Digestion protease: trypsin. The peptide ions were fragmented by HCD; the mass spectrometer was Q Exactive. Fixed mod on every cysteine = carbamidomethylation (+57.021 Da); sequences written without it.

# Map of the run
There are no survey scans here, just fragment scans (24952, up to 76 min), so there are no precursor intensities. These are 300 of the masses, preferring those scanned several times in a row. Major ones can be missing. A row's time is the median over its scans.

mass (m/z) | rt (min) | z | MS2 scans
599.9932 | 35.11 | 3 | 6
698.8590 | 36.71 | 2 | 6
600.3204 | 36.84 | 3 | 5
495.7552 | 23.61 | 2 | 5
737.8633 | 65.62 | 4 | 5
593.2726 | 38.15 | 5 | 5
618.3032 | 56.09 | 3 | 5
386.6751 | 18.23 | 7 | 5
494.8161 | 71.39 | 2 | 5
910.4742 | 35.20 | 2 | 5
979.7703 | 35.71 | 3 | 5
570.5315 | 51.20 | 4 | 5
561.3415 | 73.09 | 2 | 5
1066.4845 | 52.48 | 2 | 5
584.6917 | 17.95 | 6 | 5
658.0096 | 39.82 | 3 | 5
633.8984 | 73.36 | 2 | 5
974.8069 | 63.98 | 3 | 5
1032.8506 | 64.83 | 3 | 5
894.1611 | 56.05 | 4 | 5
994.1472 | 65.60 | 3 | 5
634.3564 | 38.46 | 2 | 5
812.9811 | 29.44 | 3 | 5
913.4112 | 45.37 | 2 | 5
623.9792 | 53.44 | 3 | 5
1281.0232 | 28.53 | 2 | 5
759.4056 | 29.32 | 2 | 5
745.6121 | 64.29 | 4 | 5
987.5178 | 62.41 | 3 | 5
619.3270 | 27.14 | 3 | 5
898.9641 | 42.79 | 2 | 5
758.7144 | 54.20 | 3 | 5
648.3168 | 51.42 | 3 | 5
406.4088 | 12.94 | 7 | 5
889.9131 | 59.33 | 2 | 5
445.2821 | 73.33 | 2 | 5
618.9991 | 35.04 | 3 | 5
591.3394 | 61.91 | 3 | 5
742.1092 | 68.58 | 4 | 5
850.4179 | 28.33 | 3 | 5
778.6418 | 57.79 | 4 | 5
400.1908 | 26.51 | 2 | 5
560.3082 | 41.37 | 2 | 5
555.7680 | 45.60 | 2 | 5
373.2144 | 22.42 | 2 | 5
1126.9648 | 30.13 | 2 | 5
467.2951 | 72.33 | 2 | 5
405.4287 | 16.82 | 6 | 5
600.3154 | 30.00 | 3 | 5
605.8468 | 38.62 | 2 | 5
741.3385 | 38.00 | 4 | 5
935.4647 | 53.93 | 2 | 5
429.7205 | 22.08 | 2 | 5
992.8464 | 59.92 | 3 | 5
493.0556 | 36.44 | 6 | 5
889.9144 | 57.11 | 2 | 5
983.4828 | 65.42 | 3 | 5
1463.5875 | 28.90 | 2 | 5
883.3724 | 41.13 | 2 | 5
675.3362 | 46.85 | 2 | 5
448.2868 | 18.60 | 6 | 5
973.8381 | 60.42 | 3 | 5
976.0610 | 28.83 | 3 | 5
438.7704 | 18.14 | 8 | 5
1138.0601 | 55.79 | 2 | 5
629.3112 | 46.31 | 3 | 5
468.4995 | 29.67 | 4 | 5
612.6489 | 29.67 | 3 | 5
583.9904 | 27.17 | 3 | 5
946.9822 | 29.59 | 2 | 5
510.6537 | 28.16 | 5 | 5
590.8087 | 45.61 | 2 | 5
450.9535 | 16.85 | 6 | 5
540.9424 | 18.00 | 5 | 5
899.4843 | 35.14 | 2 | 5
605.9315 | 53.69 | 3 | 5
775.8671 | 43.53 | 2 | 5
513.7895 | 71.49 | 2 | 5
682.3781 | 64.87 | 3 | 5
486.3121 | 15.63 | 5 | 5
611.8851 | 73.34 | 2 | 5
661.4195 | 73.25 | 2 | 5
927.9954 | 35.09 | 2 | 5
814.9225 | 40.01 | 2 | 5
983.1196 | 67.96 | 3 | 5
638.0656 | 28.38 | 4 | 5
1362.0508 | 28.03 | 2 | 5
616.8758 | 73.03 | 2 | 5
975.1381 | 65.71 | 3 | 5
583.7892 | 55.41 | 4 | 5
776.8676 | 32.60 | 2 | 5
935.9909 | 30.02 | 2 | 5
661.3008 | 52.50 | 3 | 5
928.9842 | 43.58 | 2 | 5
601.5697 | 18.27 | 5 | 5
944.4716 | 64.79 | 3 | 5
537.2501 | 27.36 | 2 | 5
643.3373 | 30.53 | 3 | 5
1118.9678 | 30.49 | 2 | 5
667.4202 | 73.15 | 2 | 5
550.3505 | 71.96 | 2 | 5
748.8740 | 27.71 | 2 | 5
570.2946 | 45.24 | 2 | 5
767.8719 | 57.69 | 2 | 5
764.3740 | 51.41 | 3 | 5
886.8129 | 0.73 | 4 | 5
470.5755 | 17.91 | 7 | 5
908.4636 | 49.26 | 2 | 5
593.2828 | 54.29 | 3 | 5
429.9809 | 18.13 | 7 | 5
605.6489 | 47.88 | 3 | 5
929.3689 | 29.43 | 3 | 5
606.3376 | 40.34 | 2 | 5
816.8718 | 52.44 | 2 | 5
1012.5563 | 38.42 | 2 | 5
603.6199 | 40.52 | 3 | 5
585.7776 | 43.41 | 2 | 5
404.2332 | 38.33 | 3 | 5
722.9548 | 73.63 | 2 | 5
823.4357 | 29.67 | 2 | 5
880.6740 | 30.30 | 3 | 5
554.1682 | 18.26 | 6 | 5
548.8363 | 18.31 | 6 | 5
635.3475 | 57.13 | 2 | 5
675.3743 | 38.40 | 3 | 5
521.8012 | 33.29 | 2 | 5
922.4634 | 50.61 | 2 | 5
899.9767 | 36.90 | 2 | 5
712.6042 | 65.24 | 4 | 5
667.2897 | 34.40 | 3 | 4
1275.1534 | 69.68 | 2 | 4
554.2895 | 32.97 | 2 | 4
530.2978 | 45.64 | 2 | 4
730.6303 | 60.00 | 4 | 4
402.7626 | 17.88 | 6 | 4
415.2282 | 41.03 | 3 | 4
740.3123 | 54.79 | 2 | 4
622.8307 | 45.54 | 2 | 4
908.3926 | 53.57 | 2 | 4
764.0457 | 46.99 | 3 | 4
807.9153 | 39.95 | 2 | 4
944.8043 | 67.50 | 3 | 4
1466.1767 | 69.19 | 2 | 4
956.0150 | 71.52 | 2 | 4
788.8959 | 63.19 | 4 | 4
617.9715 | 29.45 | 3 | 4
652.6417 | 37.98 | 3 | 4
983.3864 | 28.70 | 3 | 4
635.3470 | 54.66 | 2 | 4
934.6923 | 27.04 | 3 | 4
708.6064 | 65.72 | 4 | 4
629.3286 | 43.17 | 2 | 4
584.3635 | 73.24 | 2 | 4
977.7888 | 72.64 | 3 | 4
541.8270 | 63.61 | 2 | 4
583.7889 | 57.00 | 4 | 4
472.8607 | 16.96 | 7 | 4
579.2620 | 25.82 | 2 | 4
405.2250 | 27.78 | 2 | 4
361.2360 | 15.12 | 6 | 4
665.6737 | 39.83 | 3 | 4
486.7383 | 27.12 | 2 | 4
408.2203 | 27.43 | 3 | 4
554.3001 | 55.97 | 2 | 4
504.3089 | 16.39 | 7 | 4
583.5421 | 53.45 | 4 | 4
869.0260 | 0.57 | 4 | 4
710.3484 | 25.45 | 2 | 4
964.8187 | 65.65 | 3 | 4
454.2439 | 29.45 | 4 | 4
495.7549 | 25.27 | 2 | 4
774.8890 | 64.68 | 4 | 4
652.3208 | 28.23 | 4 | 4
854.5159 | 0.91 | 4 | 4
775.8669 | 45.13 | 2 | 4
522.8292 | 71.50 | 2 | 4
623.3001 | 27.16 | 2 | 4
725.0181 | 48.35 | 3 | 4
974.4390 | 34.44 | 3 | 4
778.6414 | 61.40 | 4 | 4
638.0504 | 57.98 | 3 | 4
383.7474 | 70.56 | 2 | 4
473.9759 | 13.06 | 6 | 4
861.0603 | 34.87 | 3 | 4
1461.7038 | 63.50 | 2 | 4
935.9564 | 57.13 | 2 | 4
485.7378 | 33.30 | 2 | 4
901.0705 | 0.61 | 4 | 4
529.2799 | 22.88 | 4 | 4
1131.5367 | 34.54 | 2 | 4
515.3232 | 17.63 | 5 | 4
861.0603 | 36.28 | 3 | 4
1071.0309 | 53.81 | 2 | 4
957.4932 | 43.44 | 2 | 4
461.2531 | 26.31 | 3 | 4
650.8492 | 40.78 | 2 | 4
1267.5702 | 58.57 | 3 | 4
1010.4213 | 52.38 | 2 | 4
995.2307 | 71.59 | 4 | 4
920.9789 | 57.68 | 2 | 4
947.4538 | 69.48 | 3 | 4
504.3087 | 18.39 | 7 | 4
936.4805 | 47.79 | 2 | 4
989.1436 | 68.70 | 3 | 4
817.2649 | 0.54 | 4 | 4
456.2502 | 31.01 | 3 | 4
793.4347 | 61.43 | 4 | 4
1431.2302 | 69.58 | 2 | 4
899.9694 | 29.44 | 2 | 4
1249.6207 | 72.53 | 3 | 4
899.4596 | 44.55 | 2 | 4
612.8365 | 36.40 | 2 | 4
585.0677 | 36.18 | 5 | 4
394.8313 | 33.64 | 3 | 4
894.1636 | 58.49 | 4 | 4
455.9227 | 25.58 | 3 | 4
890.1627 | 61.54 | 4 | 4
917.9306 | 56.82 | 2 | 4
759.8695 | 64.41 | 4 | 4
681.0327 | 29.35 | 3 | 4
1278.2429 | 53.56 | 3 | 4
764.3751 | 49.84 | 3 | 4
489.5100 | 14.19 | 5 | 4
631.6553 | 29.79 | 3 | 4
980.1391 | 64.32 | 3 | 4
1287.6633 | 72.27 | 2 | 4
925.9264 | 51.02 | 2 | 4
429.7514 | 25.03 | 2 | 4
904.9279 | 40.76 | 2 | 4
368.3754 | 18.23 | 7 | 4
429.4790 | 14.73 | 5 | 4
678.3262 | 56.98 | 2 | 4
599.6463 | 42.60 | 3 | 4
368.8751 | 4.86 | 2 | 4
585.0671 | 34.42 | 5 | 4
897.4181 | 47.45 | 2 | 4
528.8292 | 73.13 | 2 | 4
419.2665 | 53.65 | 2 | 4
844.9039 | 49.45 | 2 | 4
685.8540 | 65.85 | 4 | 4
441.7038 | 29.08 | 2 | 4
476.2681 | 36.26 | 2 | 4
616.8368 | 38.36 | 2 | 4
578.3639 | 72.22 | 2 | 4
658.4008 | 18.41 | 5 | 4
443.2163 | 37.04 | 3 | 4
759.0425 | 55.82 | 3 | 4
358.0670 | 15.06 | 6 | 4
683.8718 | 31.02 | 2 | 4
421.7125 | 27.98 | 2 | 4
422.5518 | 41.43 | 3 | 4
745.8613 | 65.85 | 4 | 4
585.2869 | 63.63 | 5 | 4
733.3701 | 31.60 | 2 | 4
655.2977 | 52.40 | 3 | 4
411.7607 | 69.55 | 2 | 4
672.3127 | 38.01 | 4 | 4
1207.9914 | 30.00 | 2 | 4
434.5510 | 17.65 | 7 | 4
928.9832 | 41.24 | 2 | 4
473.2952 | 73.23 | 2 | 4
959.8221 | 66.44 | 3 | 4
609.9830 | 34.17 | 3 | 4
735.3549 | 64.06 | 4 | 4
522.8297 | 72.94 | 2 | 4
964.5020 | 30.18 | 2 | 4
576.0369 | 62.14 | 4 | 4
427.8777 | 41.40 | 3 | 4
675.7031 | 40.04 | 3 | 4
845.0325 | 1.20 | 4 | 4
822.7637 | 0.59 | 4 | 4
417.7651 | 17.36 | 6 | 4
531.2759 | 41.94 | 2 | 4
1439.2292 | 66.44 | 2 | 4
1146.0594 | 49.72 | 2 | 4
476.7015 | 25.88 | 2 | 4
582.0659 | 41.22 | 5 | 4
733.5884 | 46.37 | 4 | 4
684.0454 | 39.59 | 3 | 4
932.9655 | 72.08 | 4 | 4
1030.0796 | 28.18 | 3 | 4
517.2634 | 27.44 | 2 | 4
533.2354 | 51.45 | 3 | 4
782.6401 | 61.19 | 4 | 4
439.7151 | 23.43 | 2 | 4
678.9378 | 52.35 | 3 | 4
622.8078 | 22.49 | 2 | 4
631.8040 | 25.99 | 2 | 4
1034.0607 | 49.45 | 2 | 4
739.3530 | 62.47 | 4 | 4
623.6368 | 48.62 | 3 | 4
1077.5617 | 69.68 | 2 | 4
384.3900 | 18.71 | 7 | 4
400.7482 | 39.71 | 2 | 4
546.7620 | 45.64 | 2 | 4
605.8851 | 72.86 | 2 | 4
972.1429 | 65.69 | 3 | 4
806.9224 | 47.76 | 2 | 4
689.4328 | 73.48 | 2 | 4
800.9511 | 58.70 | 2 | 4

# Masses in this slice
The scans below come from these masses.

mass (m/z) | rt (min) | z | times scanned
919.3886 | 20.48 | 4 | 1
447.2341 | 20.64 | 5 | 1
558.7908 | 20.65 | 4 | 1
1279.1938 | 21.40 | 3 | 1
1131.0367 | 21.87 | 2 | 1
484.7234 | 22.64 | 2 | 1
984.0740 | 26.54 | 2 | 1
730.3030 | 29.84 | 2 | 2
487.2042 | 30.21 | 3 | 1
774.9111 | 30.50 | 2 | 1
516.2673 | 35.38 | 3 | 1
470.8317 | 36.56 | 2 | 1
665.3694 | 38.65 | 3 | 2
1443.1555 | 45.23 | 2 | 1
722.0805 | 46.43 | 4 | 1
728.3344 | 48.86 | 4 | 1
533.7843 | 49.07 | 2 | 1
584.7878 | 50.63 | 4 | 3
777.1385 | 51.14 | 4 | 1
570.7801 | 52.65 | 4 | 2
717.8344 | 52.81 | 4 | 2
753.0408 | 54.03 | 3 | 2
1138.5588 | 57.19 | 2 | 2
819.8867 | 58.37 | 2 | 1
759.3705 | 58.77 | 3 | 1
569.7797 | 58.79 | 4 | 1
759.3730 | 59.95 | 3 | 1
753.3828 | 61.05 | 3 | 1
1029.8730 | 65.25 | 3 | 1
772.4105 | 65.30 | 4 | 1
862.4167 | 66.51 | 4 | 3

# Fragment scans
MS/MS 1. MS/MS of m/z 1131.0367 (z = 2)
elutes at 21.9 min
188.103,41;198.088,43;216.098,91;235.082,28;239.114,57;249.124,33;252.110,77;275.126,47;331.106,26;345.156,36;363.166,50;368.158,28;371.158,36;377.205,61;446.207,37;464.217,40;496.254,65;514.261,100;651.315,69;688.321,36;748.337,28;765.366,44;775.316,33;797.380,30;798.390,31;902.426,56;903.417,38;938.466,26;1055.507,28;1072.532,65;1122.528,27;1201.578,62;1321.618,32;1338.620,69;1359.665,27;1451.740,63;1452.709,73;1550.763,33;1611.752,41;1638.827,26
What each peak is: 188.103 a2; 198.088 b2-H2O; 216.098 b2; 239.114 int HT; 249.124 int TF; 252.110 int HN; 275.126 int HH; 345.156 b3-H2O; 363.166 b3; 368.158 int HTE; 377.205 y3; 446.207 b4-H2O; 464.217 b4; 496.254 y4-H2O; 514.261 y4; 651.315 y5; 748.337 y6-NH3; 765.366 y6; 902.426 y7; 1055.507 y9-NH3; 1072.532 y9; 1122.528 precursor-NH3^2; 1201.578 y10; 1321.618 y11-NH3; 1338.620 y11; 1451.740 y12; 1550.763 y13
Top candidate: NTFTCSVLHEGLHNHHTEK
Probability correct: 99%

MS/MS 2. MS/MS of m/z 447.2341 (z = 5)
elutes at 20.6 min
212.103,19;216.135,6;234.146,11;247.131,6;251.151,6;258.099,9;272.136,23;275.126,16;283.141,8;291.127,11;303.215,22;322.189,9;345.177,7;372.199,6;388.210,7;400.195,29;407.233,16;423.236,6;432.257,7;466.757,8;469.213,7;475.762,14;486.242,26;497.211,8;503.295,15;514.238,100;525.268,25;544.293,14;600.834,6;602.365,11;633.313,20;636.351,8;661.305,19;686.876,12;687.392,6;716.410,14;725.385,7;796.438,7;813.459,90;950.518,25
What each peak is: 212.103 int PN; 247.131 int HH-CO; 251.151 int IH; 272.136 b2; 275.126 int HH; 303.215 y2; 322.189 int AIH; 372.199 a3; 388.210 int IHH; 400.195 b3; 407.233 y7^2; 423.236 int TAIH; 432.257 y3; 466.757 y8-H2O^2; 475.762 y8^2; 486.242 a4; 497.211 b4-NH3; 503.295 y4; 514.238 b4; 544.293 y9^2; 600.834 y10^2; 602.365 y5; 633.313 a5; 636.351 y11^2; 661.305 b5; 686.876 y12^2; 716.410 y6; 796.438 y7-NH3; 813.459 y7; 950.518 y8
Top candidate: RDQNFAGATAIHHPNVAEKR
Probability correct: 99%

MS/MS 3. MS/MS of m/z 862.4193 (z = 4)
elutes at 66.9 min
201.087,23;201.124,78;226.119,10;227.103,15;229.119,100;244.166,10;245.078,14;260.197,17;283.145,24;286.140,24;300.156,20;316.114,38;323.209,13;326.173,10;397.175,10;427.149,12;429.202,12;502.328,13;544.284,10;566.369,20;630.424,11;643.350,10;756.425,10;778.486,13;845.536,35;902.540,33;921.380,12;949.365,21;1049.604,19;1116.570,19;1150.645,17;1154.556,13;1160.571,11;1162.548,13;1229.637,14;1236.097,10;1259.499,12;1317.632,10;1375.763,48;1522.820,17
What each peak is: 201.087 int EA; 201.124 a2; 226.119 int PQ; 229.119 b2; 245.078 int ED; 260.197 y2; 286.140 int DLG; 300.156 b3; 316.114 int AED; 429.202 b4; 502.328 y4; 630.424 y5; 902.540 y9; 1049.604 y10; 1150.645 y11; 1154.556 y20^2; 1236.097 y21^2; 1317.632 y22^2; 1375.763 y13; 1522.820 y14
Top candidate: VEAEDLGVYYCW(+15.99)QGTHFPQTFGGGTKLEIK
Probability correct: 35%

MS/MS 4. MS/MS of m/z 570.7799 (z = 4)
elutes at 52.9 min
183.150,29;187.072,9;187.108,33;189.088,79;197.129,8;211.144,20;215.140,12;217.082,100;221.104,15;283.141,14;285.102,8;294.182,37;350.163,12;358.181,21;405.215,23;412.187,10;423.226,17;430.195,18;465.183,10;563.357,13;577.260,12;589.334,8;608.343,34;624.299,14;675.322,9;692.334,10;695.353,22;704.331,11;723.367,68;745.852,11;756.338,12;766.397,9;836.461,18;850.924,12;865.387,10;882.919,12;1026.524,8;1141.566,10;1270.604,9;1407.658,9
What each peak is: 187.108 b2; 294.182 y2; 405.215 y3-H2O; 423.226 y3; 608.343 y5
Top candidate: SVSELPIMHQDWLNGKEFK plus a sodium ion in place of a proton (+21.982 Da), site not determined
Probability correct: 40%

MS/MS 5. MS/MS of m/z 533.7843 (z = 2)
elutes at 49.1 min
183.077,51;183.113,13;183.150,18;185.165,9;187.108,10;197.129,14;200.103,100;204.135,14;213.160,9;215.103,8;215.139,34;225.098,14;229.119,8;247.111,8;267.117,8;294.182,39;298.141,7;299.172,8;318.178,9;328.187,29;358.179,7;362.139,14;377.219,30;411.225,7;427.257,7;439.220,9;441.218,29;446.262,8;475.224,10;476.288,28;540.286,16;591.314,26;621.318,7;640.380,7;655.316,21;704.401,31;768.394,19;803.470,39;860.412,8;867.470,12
What each peak is: 183.077 b2-NH3; 200.103 b2; 294.182 y2; 299.172 b3; 328.187 int VLD; 362.139 int DVM(+15.99); 377.219 y3-CH4SO; 427.257 int VLDV; 441.218 y3; 475.224 int LDVM(+15.99); 476.288 y4-CH4SO; 540.286 y4; 591.314 y5-CH4SO; 655.316 y5; 704.401 y6-CH4SO; 768.394 y6; 803.470 y7-CH4SO; 867.470 y7
Top candidate: AQVLDVM(+15.99)FK
Probability correct: 99%

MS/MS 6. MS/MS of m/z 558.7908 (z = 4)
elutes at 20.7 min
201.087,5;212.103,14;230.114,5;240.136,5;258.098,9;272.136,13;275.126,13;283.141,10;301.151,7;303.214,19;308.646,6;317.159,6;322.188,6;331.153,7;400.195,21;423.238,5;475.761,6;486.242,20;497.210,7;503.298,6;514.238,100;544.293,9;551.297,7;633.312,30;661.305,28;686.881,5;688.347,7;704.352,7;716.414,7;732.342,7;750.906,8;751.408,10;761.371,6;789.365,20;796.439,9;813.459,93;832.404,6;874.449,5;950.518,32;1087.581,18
Same neutral mass as scan 2, at another charge and at about the same time. Shared peaks include that scan's y2, y4, y6, y7, y8, y8^2, y9^2 and y12^2.
What each peak is: 201.087 int AE; 212.103 int PN; 230.114 int GAT; 272.136 b2; 275.126 int HH; 301.151 int AGAT; 303.214 y2; 322.188 int AIH; 331.153 b5^2; 400.195 b3; 423.238 int TAIH; 475.761 y8^2; 486.242 a4; 497.210 b4-NH3; 503.298 y4; 514.238 b4; 544.293 y9^2; 633.312 b12-NH3^2; 661.305 b5; 686.881 y12^2; 704.352 a6; 716.414 y6; 732.342 b6; 750.906 y14^2; 751.408 y14^2 iso1; 761.371 a7; 789.365 b7; 796.439 y7-NH3; 813.459 y7; 950.518 y8; 1087.581 y9
Top candidate: RDQNFAGATAIHHPNVAEKR
Probability correct: 99%

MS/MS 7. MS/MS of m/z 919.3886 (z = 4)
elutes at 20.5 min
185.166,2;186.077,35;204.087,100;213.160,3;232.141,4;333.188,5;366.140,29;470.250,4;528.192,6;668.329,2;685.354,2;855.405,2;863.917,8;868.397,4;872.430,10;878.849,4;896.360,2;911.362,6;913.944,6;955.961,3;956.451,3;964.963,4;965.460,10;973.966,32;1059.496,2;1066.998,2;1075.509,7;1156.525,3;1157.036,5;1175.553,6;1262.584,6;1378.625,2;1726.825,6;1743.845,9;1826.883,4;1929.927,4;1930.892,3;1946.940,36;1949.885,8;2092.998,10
What each peak is: 185.166 a2; 186.077 HexNAc-H2O; 204.087 HexNAc; 213.160 b2; 232.141 y2; 333.188 y3; 366.140 HexHexNAc; 470.250 y4; 528.192 Hex2HexNAc; 668.329 b6-NH3; 685.354 b6; 872.430 Y0^2; 973.966 Y1^2; 1059.496 y9; 1075.509 Y2^2; 1156.525 Y3^2; 1157.036 Y3^2 iso1; 1743.845 Y0; 1946.940 Y1; 2092.998 Y1+Fuc
Top candidate: VLTNQESPYQN(+1930.69)HTGR
Probability correct: 90%

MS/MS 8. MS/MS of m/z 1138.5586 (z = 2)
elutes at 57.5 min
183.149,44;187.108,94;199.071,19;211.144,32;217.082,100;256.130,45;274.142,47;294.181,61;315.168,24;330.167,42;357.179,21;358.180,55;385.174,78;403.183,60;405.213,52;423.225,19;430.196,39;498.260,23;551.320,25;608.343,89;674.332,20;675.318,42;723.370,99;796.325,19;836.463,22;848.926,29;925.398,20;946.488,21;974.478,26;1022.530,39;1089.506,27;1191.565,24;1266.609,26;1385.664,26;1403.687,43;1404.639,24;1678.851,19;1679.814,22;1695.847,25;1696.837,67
What each peak is: 183.149 int LP-CO; 187.108 b2; 199.071 int SE-H2O; 211.144 int LP; 217.082 int SE; 256.130 b3-H2O; 274.142 b3; 294.181 y2; 315.168 int GKE; 330.167 int SEL; 358.180 int PIM(+15.99); 385.174 b4-H2O; 403.183 b4; 405.213 y3-H2O; 423.225 y3; 430.196 int N(+0.98)GKE; 498.260 b5-H2O; 551.320 y4; 608.343 y5; 723.370 y6; 836.463 y7; 1022.530 y8; 1266.609 y10; 1385.664 y11-H2O; 1696.837 y14-CH4SO
Top candidate: SVSELPIM(+15.99)HQ(+0.98)DWLN(+0.98)GKEFK
Probability correct: 70%
Close rivals: SVSELPIM(+15.99)HQDWLN(+0.98)GKEFK picked at isotope +1, probability 20%

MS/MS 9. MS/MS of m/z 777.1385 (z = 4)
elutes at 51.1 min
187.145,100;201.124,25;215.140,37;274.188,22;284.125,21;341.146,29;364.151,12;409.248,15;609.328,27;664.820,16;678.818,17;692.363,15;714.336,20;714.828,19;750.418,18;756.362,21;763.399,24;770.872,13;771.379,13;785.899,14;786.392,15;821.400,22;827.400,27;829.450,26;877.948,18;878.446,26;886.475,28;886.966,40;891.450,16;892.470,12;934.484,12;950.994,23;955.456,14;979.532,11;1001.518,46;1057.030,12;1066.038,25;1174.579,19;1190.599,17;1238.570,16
What each peak is: 187.145 a2; 215.140 b2; 284.125 int PGE; 341.146 int PGEG; 364.151 int AEY; 409.248 y3; 609.328 y5; 692.363 y6-CH4SO; 756.362 y6; 763.399 y7-CH4SO; 821.400 b15^2; 827.400 y7; 877.948 b16^2; 878.446 b16^2 iso1; 934.484 b17^2; 955.456 y9; 1174.579 y12-CH4SO; 1238.570 y12
Top candidate: TLTSQDDKPLNYGHALLPGEGAAM(+15.99)AEYVK
Probability correct: 90%

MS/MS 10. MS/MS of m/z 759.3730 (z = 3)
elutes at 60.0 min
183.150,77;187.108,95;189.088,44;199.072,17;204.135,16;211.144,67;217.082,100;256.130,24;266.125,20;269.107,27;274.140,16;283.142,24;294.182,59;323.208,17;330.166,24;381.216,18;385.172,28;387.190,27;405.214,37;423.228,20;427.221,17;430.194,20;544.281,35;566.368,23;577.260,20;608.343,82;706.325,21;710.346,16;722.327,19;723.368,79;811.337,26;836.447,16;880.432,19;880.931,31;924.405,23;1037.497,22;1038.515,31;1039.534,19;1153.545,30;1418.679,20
What each peak is: 187.108 b2; 256.130 b3-H2O; 274.140 b3; 294.182 y2; 330.166 int SEL; 385.172 b4-H2O; 405.214 y3-H2O; 423.228 y3; 427.221 int SELP; 430.194 int N(+0.98)GKE; 608.343 y5; 723.368 y6; 836.447 y7; 880.432 y14^2; 880.931 y14^2 iso1
Top candidate: SVSELPIM(+15.99)HQDWLN(+0.98)GKEFK picked at isotope +1
Probability correct: 45%
Close rivals: SVSELPIMHQ(+0.98)DW(+15.99)LN(+0.98)GKEFK, probability 40%

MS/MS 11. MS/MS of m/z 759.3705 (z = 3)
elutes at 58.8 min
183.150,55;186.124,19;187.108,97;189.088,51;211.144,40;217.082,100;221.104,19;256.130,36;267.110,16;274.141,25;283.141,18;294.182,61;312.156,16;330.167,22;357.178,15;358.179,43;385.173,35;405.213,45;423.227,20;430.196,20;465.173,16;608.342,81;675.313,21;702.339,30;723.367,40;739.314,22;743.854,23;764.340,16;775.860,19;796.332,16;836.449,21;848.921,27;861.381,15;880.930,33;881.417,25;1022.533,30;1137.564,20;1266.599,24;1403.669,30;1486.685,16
What each peak is: 183.150 int LP-CO; 186.124 int GK; 187.108 b2; 189.088 int SE-CO; 211.144 int LP; 217.082 int SE; 256.130 b3-H2O; 267.110 int HQ(+0.98); 274.141 b3; 294.182 y2; 312.156 int SEL-H2O; 330.167 int SEL; 358.179 int PIM(+15.99); 385.173 b4-H2O; 405.213 y3-H2O; 423.227 y3; 430.196 int N(+0.98)GKE; 608.342 y5; 702.339 y11^2; 723.367 y6; 739.314 int PIM(+15.99)HQ(+0.98)D; 743.854 y12-CH4SO^2; 775.860 y12^2; 836.449 y7; 848.921 y14-CH4SO^2; 880.930 y14^2; 1022.533 y8; 1137.564 y9; 1266.599 y10; 1403.669 y11
Top candidate: SVSELPIM(+15.99)HQ(+0.98)DWLN(+0.98)GKEFK
Probability correct: 98%

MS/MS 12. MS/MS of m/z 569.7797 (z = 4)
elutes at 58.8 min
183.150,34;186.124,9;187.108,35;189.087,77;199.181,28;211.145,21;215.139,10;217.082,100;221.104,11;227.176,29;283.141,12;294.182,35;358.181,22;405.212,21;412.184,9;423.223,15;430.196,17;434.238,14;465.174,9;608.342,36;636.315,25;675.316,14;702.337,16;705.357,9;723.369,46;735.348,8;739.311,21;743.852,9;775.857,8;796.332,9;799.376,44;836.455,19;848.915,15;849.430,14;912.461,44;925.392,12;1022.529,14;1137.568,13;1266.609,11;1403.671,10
Same neutral mass as scan 11, in a different charge state and at about the same time. Recurring here: that scan's y6, y7, y8, y9, y10, y11, y11^2 and y12^2.
What each peak is: 187.108 b2; 294.182 y2; 358.181 int PIM(+15.99); 405.212 y3-H2O; 423.223 y3; 430.196 int N(+0.98)GKE; 608.342 y5; 702.337 y11^2; 705.357 y6-H2O; 723.369 y6; 739.311 int PIM(+15.99)HQ(+0.98)D; 743.852 y12-CH4SO^2; 775.857 y12^2; 836.455 y7; 1022.529 y8; 1137.568 y9; 1266.609 y10; 1403.671 y11
Top candidate: SVSELPIM(+15.99)HQ(+0.98)DWLN(+0.98)GKEFK
Probability correct: 95%

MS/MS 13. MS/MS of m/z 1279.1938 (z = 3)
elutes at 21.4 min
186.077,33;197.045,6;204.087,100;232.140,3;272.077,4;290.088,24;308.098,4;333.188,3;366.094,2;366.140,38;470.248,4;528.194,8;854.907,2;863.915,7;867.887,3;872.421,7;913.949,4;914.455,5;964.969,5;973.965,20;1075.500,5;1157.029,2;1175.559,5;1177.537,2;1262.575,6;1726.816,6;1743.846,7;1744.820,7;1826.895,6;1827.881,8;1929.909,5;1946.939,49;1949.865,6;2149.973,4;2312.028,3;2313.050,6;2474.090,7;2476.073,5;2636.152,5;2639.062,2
What each peak is: 186.077 HexNAc-H2O; 204.087 HexNAc; 232.140 y2; 290.088 NeuGc-H2O; 308.098 NeuGc; 333.188 y3; 366.140 HexHexNAc; 470.248 y4; 528.194 Hex2HexNAc; 872.421 Y0^2; 973.965 Y1^2; 1075.500 Y2^2; 1743.846 Y0; 1946.939 Y1; 2149.973 Y2; 2312.028 Y3; 2313.050 Y3 iso1; 2474.090 Y4; 2636.152 Y5
Top candidate: VLTNQESPYQN(+2091.72)HTGR
Probability correct: 90%

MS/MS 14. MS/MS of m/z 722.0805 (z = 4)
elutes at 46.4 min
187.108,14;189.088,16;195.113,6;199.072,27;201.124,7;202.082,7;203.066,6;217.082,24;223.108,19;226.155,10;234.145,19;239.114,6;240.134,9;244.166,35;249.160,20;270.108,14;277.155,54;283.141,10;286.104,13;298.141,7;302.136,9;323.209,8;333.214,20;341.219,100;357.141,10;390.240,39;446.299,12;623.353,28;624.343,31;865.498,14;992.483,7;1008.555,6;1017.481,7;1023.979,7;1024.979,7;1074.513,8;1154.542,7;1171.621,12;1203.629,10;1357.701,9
What each peak is: 226.155 y2-H2O; 244.166 y2; 270.108 b3-H2O; 283.141 int PGQ; 302.136 int SVD; 323.209 y3-H2O; 341.219 y3; 357.141 b4-H2O; 623.353 y6; 1008.555 y9; 1023.979 y17^2; 1171.621 y10; 1357.701 y11
Top candidate: ASESVDSYGNSFM(+15.99)HWYQ(+0.98)QKPGQPPK
Probability correct: 40%
Close rivals: ASESVDSYGNSFM(+15.99)HWYQQ(+0.98)KPGQPPK, probability 35%; ASESVDSYGNSFM(+15.99)HWYQQKPGQ(+0.98)PPK, probability 10%

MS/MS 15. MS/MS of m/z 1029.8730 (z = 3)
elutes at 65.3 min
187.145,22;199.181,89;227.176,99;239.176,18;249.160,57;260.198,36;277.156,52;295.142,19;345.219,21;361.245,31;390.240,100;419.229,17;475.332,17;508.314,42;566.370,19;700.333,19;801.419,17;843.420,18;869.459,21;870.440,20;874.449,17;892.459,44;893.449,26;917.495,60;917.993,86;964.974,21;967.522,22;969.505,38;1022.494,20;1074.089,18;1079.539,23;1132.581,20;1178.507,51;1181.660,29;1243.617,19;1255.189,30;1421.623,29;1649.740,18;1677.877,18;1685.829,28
What each peak is: 869.459 y16^2; 917.993 y17^2; 967.522 y18^2; 1181.660 y22^2; 1255.189 y23^2
Top candidate: QESSFFTLTIVPHGYTEVAN(+0.98)IPVARPGR
Probability correct: 45%

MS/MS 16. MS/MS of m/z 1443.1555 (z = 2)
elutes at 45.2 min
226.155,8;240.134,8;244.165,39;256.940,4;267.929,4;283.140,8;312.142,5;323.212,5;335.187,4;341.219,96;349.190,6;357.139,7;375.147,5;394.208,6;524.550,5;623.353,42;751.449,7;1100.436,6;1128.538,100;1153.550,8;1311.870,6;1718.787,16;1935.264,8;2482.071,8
What each peak is: 226.155 y2-H2O; 244.165 y2; 283.140 int PGQ; 341.219 y3; 357.139 b4-H2O; 375.147 b4; 623.353 y6; 751.449 y7
Top candidate: ASESVDSYGNSFM(+15.99)HWYQQKPGQPPK picked at isotope +1
Probability correct: 45%
Close rivals: ASESVDSYGNSFMHW(+15.99)YQQKPGQPPK picked at isotope +1, probability 5%

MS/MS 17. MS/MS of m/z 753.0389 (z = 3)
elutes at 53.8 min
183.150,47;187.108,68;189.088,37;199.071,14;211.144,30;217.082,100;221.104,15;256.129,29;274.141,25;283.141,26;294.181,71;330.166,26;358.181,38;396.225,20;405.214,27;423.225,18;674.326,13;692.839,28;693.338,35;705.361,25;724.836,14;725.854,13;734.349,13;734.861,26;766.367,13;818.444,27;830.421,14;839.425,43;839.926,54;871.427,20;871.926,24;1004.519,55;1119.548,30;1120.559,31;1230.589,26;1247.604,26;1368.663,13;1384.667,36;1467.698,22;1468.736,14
Relative to scan 11, this peptide measures about 18.99 Da lighter. The peaks in common include scan 11's b2, b3, y2 and y3. Moved by the same mass, divided by the ion's charge: scan 11's y10 to 1247.604, y11 to 1384.667, y11^2 to 692.839, y14^2 to 871.427.
What each peak is: 183.150 int LP-CO; 187.108 b2; 189.088 int SE-CO; 199.071 int SE-H2O; 211.144 int LP; 217.082 int SE; 256.129 b3-H2O; 274.141 b3; 283.141 int N(-17.03)GK; 294.181 y2; 330.166 int SEL; 358.181 int PIM(+15.99); 396.225 int LN(-17.03)GK; 405.214 y3-H2O; 423.225 y3; 692.839 y11^2; 693.338 y11^2 iso1; 705.361 y6; 818.444 y7; 839.425 y14-CH4SO^2; 839.926 y14-CH4SO^2 iso1; 871.427 y14^2; 871.926 y14^2 iso1; 1004.519 y8; 1119.548 y9; 1120.559 b10-H2O; 1230.589 y10-NH3; 1247.604 y10; 1384.667 y11; 1467.698 y12-CH4SO
Top candidate: SVSELPIM(+15.99)HQDWLN(-17.03)GKEFK
Probability correct: 70%

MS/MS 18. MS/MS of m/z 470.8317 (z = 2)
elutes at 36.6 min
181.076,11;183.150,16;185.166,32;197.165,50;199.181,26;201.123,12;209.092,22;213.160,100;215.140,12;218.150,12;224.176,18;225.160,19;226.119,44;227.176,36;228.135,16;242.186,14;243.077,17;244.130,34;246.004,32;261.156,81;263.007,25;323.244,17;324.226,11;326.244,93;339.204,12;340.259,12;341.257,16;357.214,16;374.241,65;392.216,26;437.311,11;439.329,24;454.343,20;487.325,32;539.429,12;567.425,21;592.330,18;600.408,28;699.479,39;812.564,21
What each peak is: 185.166 int LV-CO; 199.181 int LI-CO; 213.160 int LV; 224.176 b2-H2O; 225.160 b2-NH3; 227.176 int LI; 228.135 int LN; 242.186 b2; 244.130 y2-NH3; 261.156 y2; 323.244 b3-H2O; 324.226 b3-NH3; 326.244 int LVL; 340.259 int LIL; 341.257 b3; 357.214 y3-NH3; 374.241 y3; 437.311 b4-NH3; 439.329 int LVLI; 454.343 b4; 487.325 y4; 539.429 a5; 567.425 b5; 600.408 y5; 699.479 y6; 812.564 y7
Top candidate: KLVLILNK
Probability correct: 99%

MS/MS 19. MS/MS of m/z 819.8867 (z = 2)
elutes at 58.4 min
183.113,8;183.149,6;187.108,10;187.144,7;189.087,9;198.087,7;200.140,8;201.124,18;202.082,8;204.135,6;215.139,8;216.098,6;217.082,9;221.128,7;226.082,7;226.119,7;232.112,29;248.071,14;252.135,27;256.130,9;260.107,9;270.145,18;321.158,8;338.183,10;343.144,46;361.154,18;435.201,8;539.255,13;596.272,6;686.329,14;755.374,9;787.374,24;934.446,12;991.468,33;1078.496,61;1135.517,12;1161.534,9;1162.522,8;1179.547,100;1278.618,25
What each peak is: 183.113 b2-H2O; 189.087 int TS; 201.124 b2; 202.082 int SN; 232.112 int CV-CO; 248.071 int SC; 260.107 int CV; 321.158 y2-NH3; 338.183 y2; 343.144 b3-H2O; 361.154 b3; 435.201 y3-NH3; 539.255 y4; 686.329 y5; 787.374 y6; 934.446 y7; 991.468 y8; 1078.496 y9; 1161.534 y10-H2O; 1162.522 y10-NH3; 1179.547 y10; 1278.618 y11
Top candidate: LSCVTSGFTFSNYR
Probability correct: 99%

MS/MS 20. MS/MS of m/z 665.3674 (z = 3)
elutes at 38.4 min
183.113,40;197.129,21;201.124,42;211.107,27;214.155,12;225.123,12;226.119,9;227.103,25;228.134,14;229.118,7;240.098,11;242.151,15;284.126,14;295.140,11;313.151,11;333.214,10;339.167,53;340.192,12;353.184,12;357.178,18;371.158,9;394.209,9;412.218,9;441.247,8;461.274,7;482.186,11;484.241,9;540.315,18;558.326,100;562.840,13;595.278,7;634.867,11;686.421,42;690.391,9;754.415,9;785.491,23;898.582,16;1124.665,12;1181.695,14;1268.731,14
What each peak is: 201.124 a2; 211.107 b2-H2O; 214.155 int QL-CO; 226.119 int PGA; 227.103 int PE; 228.134 int VQ; 229.118 b2; 242.151 int QL; 284.126 int GPE; 313.151 int PGAS; 333.214 y3; 339.167 b3-H2O; 357.178 b3; 371.158 int SGPE; 412.218 int PGASV; 461.274 y5; 540.315 y6-H2O; 558.326 y6; 562.840 y11^2; 634.867 y13^2; 686.421 y7; 754.415 y15-NH3^2; 785.491 y8; 898.582 y9; 1124.665 y11; 1181.695 y12; 1268.731 y13
Top candidate: EVQLQQSGPELVKPGASVK
Probability correct: 99%

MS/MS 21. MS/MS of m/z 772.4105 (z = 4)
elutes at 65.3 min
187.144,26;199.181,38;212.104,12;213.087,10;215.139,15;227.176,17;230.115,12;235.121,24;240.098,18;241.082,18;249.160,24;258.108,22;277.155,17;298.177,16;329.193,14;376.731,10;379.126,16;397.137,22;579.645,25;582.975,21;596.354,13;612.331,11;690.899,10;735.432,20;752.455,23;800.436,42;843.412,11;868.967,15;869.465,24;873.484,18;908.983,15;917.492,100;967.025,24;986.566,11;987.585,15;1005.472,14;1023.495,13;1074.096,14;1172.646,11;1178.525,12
What each peak is: 187.144 int TL-CO; 215.139 int TL; 230.115 a2; 235.121 int PH; 240.098 b2-H2O; 241.082 b2-NH3; 258.108 b2; 329.193 y3; 376.731 y7^2; 579.645 y16^3; 735.432 y7-NH3; 752.455 y7; 800.436 y15^2; 868.967 y16^2; 869.465 y16^2 iso1; 908.983 y17-NH3^2; 917.492 y17^2; 967.025 y18^2; 1074.096 y20^2; 1172.646 y22-NH3^2
Top candidate: QESSFFTLTIVPHGYTEVANIPVARPGR
Probability correct: 90%

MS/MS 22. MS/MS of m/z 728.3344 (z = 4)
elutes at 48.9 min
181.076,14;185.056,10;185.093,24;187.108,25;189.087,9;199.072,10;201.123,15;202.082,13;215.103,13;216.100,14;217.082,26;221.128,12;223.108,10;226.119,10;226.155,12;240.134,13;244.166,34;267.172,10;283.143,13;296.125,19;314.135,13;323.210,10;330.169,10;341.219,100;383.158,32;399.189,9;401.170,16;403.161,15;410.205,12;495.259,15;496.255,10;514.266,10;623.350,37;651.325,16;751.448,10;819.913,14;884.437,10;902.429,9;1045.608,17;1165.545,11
What each peak is: 185.093 b2; 187.108 int SV; 189.087 int SE-CO; 199.072 int SE-H2O; 202.082 int NS; 215.103 int VD; 217.082 int SE; 226.119 int QP; 226.155 y2-H2O; 244.166 y2; 283.143 int PGQ; 296.125 b3-H2O; 314.135 b3; 323.210 y3-H2O; 341.219 y3; 383.158 b4-H2O; 401.170 b4; 623.350 y6; 751.448 y7
Top candidate: (+26.02)-ASESVDSYGNSFM(+15.99)HWYQQKPGQPPK
Probability correct: 30%
Close rivals: (+26.02)-ASESVDSYGNSFMHW(+15.99)YQQKPGQPPK, probability 5%

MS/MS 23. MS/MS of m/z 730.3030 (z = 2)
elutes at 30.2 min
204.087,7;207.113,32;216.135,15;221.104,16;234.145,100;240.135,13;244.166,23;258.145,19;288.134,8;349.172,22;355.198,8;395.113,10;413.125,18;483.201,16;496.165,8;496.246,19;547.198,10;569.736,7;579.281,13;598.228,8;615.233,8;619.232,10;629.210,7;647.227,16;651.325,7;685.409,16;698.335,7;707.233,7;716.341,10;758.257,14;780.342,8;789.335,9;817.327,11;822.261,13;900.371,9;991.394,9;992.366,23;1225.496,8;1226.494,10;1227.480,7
What each peak is: 216.135 y2-H2O; 234.145 y2; 240.135 b3-H2O; 258.145 b3; 349.172 y3; 413.125 int CDH; 496.246 y4; 547.198 int DHM(+15.99)F; 579.281 y5-CH4SO; 716.341 y6-CH4SO; 780.342 y6; 789.335 a7; 817.327 b7; 900.371 b8-CH4SO; 991.394 y8-CH4SO; 1225.496 y10-CH4SO; 1226.494 y10-CH4SO iso1
Top candidate: VASFCDHM(+15.99)FN(+0.98)SK
Probability correct: 99%

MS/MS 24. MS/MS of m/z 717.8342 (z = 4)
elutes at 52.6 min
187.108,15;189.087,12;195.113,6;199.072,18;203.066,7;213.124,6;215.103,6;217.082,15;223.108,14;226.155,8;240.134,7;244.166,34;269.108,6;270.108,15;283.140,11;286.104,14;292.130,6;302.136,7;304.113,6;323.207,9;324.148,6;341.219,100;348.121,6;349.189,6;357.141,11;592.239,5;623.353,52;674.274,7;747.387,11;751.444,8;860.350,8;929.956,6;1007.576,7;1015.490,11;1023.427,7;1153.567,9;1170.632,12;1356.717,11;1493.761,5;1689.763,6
What each peak is: 187.108 int SV; 189.087 int SE-CO; 195.113 int PP; 199.072 int SE-H2O; 203.066 int DS; 215.103 int VD; 217.082 int SE; 226.155 y2-H2O; 244.166 y2; 269.108 int MH; 270.108 b3-H2O; 283.140 int PGQ; 286.104 int SES-H2O; 292.130 int YQ; 302.136 int SVD; 304.113 int SES; 323.207 y3-H2O; 324.148 int HW; 341.219 y3; 357.141 b4-H2O; 623.353 y6; 747.387 y12^2; 751.444 y7; 929.956 y15^2; 1007.576 y9; 1015.490 y17^2; 1170.632 y10; 1356.717 y11; 1493.761 y12
Top candidate: ASESVDSYGNSFMHWYQQKPGQPPK
Probability correct: 90%

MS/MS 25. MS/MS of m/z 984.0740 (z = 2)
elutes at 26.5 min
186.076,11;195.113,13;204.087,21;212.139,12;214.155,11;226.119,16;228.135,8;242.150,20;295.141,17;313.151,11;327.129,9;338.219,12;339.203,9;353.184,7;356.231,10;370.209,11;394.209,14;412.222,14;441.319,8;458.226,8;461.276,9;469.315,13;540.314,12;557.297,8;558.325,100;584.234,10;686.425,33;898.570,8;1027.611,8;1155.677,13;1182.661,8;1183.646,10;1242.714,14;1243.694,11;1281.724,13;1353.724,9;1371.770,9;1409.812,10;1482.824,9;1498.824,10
What each peak is: 214.155 int QL-CO; 226.119 int PGA; 228.135 int VQ; 242.150 int QL; 313.151 int PGAS; 338.219 b3-H2O; 339.203 b3-NH3; 356.231 b3; 370.209 int QLQ; 412.222 int PGASV; 441.319 a4; 461.276 y5; 469.315 b4; 540.314 y6-H2O; 558.325 y6; 686.425 y7; 898.570 y9; 1027.611 y10; 1155.677 y12; 1182.661 b11; 1242.714 y13; 1281.724 b12; 1353.724 y14-NH3; 1409.812 b13; 1498.824 y15
Top candidate: KVQLQQSGAELVKPGASVK
Probability correct: 99%

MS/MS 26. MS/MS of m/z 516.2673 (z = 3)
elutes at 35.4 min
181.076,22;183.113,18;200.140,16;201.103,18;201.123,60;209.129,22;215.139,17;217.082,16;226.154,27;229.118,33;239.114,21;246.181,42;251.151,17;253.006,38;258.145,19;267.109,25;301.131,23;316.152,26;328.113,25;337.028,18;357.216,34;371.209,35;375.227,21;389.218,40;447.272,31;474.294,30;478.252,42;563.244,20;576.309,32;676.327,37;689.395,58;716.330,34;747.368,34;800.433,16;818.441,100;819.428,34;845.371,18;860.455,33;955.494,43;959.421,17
What each peak is: 183.113 b2-H2O; 201.123 b2; 316.152 int SLD; 447.272 y4; 478.252 y8^2; 576.309 y5; 689.395 y6; 800.433 y7-H2O; 818.441 y7; 955.494 y8
Top candidate: ISLDYHEIEGSKR
Probability correct: 99%

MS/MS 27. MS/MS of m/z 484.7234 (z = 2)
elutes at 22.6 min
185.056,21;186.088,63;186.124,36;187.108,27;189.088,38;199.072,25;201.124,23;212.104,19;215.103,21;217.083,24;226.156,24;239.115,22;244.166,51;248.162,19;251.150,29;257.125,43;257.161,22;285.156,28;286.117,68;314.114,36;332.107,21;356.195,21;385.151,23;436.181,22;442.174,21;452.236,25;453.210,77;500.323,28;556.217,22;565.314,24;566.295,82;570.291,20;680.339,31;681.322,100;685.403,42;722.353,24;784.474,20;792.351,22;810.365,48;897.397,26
What each peak is: 436.181 y3-NH3; 453.210 y3; 566.295 y4; 681.322 y5; 792.351 y6-H2O; 810.365 y6; 897.397 y7
Top candidate: ASEDIYN(+0.98)R
Probability correct: 95%

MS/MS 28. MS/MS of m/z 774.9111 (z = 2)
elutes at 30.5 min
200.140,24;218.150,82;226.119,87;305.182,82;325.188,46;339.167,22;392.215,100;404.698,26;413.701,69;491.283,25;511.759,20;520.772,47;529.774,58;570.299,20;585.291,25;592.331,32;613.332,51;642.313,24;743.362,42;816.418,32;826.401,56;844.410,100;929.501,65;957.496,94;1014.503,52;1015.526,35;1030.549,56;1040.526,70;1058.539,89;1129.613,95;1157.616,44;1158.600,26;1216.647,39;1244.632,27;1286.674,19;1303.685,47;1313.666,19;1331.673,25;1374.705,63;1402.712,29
What each peak is: -
Top candidate: unidentified

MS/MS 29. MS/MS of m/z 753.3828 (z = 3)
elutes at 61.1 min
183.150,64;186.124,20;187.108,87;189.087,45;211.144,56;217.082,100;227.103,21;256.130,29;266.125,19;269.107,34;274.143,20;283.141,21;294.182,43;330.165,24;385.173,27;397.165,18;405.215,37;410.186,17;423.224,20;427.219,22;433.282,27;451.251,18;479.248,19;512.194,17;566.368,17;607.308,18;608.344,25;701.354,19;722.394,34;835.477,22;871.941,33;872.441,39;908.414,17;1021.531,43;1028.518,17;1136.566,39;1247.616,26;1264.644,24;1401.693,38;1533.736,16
Against scan 11, this peptide measures about 17.96 Da lighter. The peaks in common include that scan's b2, b3, y2, y3 and y5. Shifted by that mass, divided by the ion's charge: scan 11's y14^2 to 871.941.
What each peak is: 183.150 int LP-CO; 186.124 int GK; 187.108 b2; 189.087 int SE-CO; 211.144 int LP; 217.082 int SE; 256.130 b3-H2O; 266.125 int HQ; 269.107 int MH; 274.143 b3; 294.182 y2; 330.165 int SEL; 385.173 b4-H2O; 397.165 int MHQ; 405.215 y3-H2O; 423.224 y3; 427.219 int SELP; 479.248 int PIMH; 512.194 int MHQD; 607.308 int PIMHQ; 608.344 y5; 701.354 y11^2; 722.394 y6; 835.477 y7; 871.941 y14^2; 872.441 y14^2 iso1; 1021.531 y8; 1136.566 y9; 1247.616 y10-NH3; 1264.644 y10; 1401.693 y11
Top candidate: SVSELPIMHQDWLNGKEFK
Probability correct: 99%

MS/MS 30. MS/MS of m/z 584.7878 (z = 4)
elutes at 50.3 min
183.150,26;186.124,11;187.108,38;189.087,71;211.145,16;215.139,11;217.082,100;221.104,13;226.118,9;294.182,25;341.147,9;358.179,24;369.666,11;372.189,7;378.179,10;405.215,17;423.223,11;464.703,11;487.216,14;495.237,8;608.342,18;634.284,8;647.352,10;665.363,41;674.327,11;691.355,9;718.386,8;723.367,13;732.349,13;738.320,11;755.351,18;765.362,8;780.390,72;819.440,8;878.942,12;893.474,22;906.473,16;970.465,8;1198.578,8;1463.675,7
What each peak is: -
Top candidate: unassigned

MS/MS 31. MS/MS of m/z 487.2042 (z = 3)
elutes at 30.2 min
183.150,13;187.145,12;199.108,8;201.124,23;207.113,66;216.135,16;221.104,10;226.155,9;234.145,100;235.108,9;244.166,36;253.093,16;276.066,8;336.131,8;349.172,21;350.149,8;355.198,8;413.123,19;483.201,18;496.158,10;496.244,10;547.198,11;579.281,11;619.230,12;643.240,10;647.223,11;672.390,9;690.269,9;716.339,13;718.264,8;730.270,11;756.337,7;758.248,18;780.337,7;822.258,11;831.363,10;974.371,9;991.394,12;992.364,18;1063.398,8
The same neutral mass as scan 23, in a different charge state and at about the same time. Shared peaks include that scan's y2, y3, y4 and y6.
What each peak is: 216.135 y2-H2O; 234.145 y2; 349.172 y3; 413.123 int CDH; 496.244 y4; 547.198 int DHM(+15.99)F; 579.281 y5-CH4SO; 716.339 y6-CH4SO; 780.337 y6; 831.363 y7-CH4SO; 991.394 y8-CH4SO
Top candidate: VASFCDHM(+15.99)FN(+0.98)SK
Probability correct: 60%

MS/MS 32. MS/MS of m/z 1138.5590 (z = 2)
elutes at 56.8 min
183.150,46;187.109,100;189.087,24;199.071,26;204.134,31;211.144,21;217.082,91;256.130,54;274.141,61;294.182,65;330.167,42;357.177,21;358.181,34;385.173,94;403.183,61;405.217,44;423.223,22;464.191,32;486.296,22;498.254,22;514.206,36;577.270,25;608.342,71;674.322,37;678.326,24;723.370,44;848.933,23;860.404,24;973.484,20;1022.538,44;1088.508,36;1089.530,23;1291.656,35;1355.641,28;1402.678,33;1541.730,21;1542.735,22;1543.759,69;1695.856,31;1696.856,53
What each peak is: 183.150 int LP-CO; 187.109 b2; 189.087 int SE-CO; 199.071 int SE-H2O; 211.144 int LP; 217.082 int SE; 256.130 b3-H2O; 274.141 b3; 294.182 y2; 330.167 int SEL; 358.181 int PIM(+15.99); 385.173 b4-H2O; 403.183 b4; 405.217 y3-H2O; 423.223 y3; 498.254 b5-H2O; 608.342 y5; 723.370 y6; 1022.538 y8; 1402.678 y11; 1695.856 y14-CH4SO; 1696.856 y14-CH4SO iso1
Top candidate: SVSELPIM(+15.99)HQDWLN(+0.98)GKEFK picked at isotope +1
Probability correct: 90%

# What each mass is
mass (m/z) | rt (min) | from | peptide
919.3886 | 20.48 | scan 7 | VLTNQESPYQN(+1930.69)HTGR
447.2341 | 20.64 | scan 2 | RDQNFAGATAIHHPNVAEKR
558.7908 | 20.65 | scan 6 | RDQNFAGATAIHHPNVAEKR
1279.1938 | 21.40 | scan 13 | VLTNQESPYQN(+2091.72)HTGR
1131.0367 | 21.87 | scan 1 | NTFTCSVLHEGLHNHHTEK
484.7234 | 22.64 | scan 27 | ASEDIYN(+0.98)R
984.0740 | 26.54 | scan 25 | KVQLQQSGAELVKPGASVK
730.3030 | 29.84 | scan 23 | VASFCDHM(+15.99)FN(+0.98)SK
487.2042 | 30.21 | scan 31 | VASFCDHM(+15.99)FN(+0.98)SK (uncertain)
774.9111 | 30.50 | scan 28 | unknown
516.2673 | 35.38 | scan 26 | ISLDYHEIEGSKR
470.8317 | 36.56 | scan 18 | KLVLILNK
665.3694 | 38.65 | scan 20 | EVQLQQSGPELVKPGASVK
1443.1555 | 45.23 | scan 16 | ASESVDSYGNSFM(+15.99)HWYQQKPGQPPK picked at isotope +1 (only a guess)
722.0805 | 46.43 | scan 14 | ASESVDSYGNSFM(+15.99)HWYQ(+0.98)QKPGQPPK (site uncertain)
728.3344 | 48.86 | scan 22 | (+26.02)-ASESVDSYGNSFM(+15.99)HWYQQKPGQPPK (only a guess)
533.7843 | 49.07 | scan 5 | AQVLDVM(+15.99)FK
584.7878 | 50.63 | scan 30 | unknown
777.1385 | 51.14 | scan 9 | TLTSQDDKPLNYGHALLPGEGAAM(+15.99)AEYVK
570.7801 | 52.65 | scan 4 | SVSELPIMHQDWLNGKEFK with a sodium ion in place of a proton (+21.982 Da) (unlocalised) (only a guess)
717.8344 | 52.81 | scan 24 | ASESVDSYGNSFMHWYQQKPGQPPK
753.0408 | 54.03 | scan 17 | SVSELPIM(+15.99)HQDWLN(-17.03)GKEFK (uncertain)
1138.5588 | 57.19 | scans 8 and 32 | SVSELPIM(+15.99)HQDWLN(+0.98)GKEFK picked at isotope +1
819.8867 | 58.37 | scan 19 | LSCVTSGFTFSNYR
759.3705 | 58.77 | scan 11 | SVSELPIM(+15.99)HQ(+0.98)DWLN(+0.98)GKEFK
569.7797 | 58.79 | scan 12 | SVSELPIM(+15.99)HQ(+0.98)DWLN(+0.98)GKEFK
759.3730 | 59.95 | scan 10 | SVSELPIM(+15.99)HQDWLN(+0.98)GKEFK picked at isotope +1 (modification uncertain)
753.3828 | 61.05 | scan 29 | SVSELPIMHQDWLNGKEFK
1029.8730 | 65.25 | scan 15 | QESSFFTLTIVPHGYTEVAN(+0.98)IPVARPGR (only a guess)
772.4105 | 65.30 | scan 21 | QESSFFTLTIVPHGYTEVANIPVARPGR
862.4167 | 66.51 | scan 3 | VEAEDLGVYYCW(+15.99)QGTHFPQTFGGGTKLEIK (only a guess)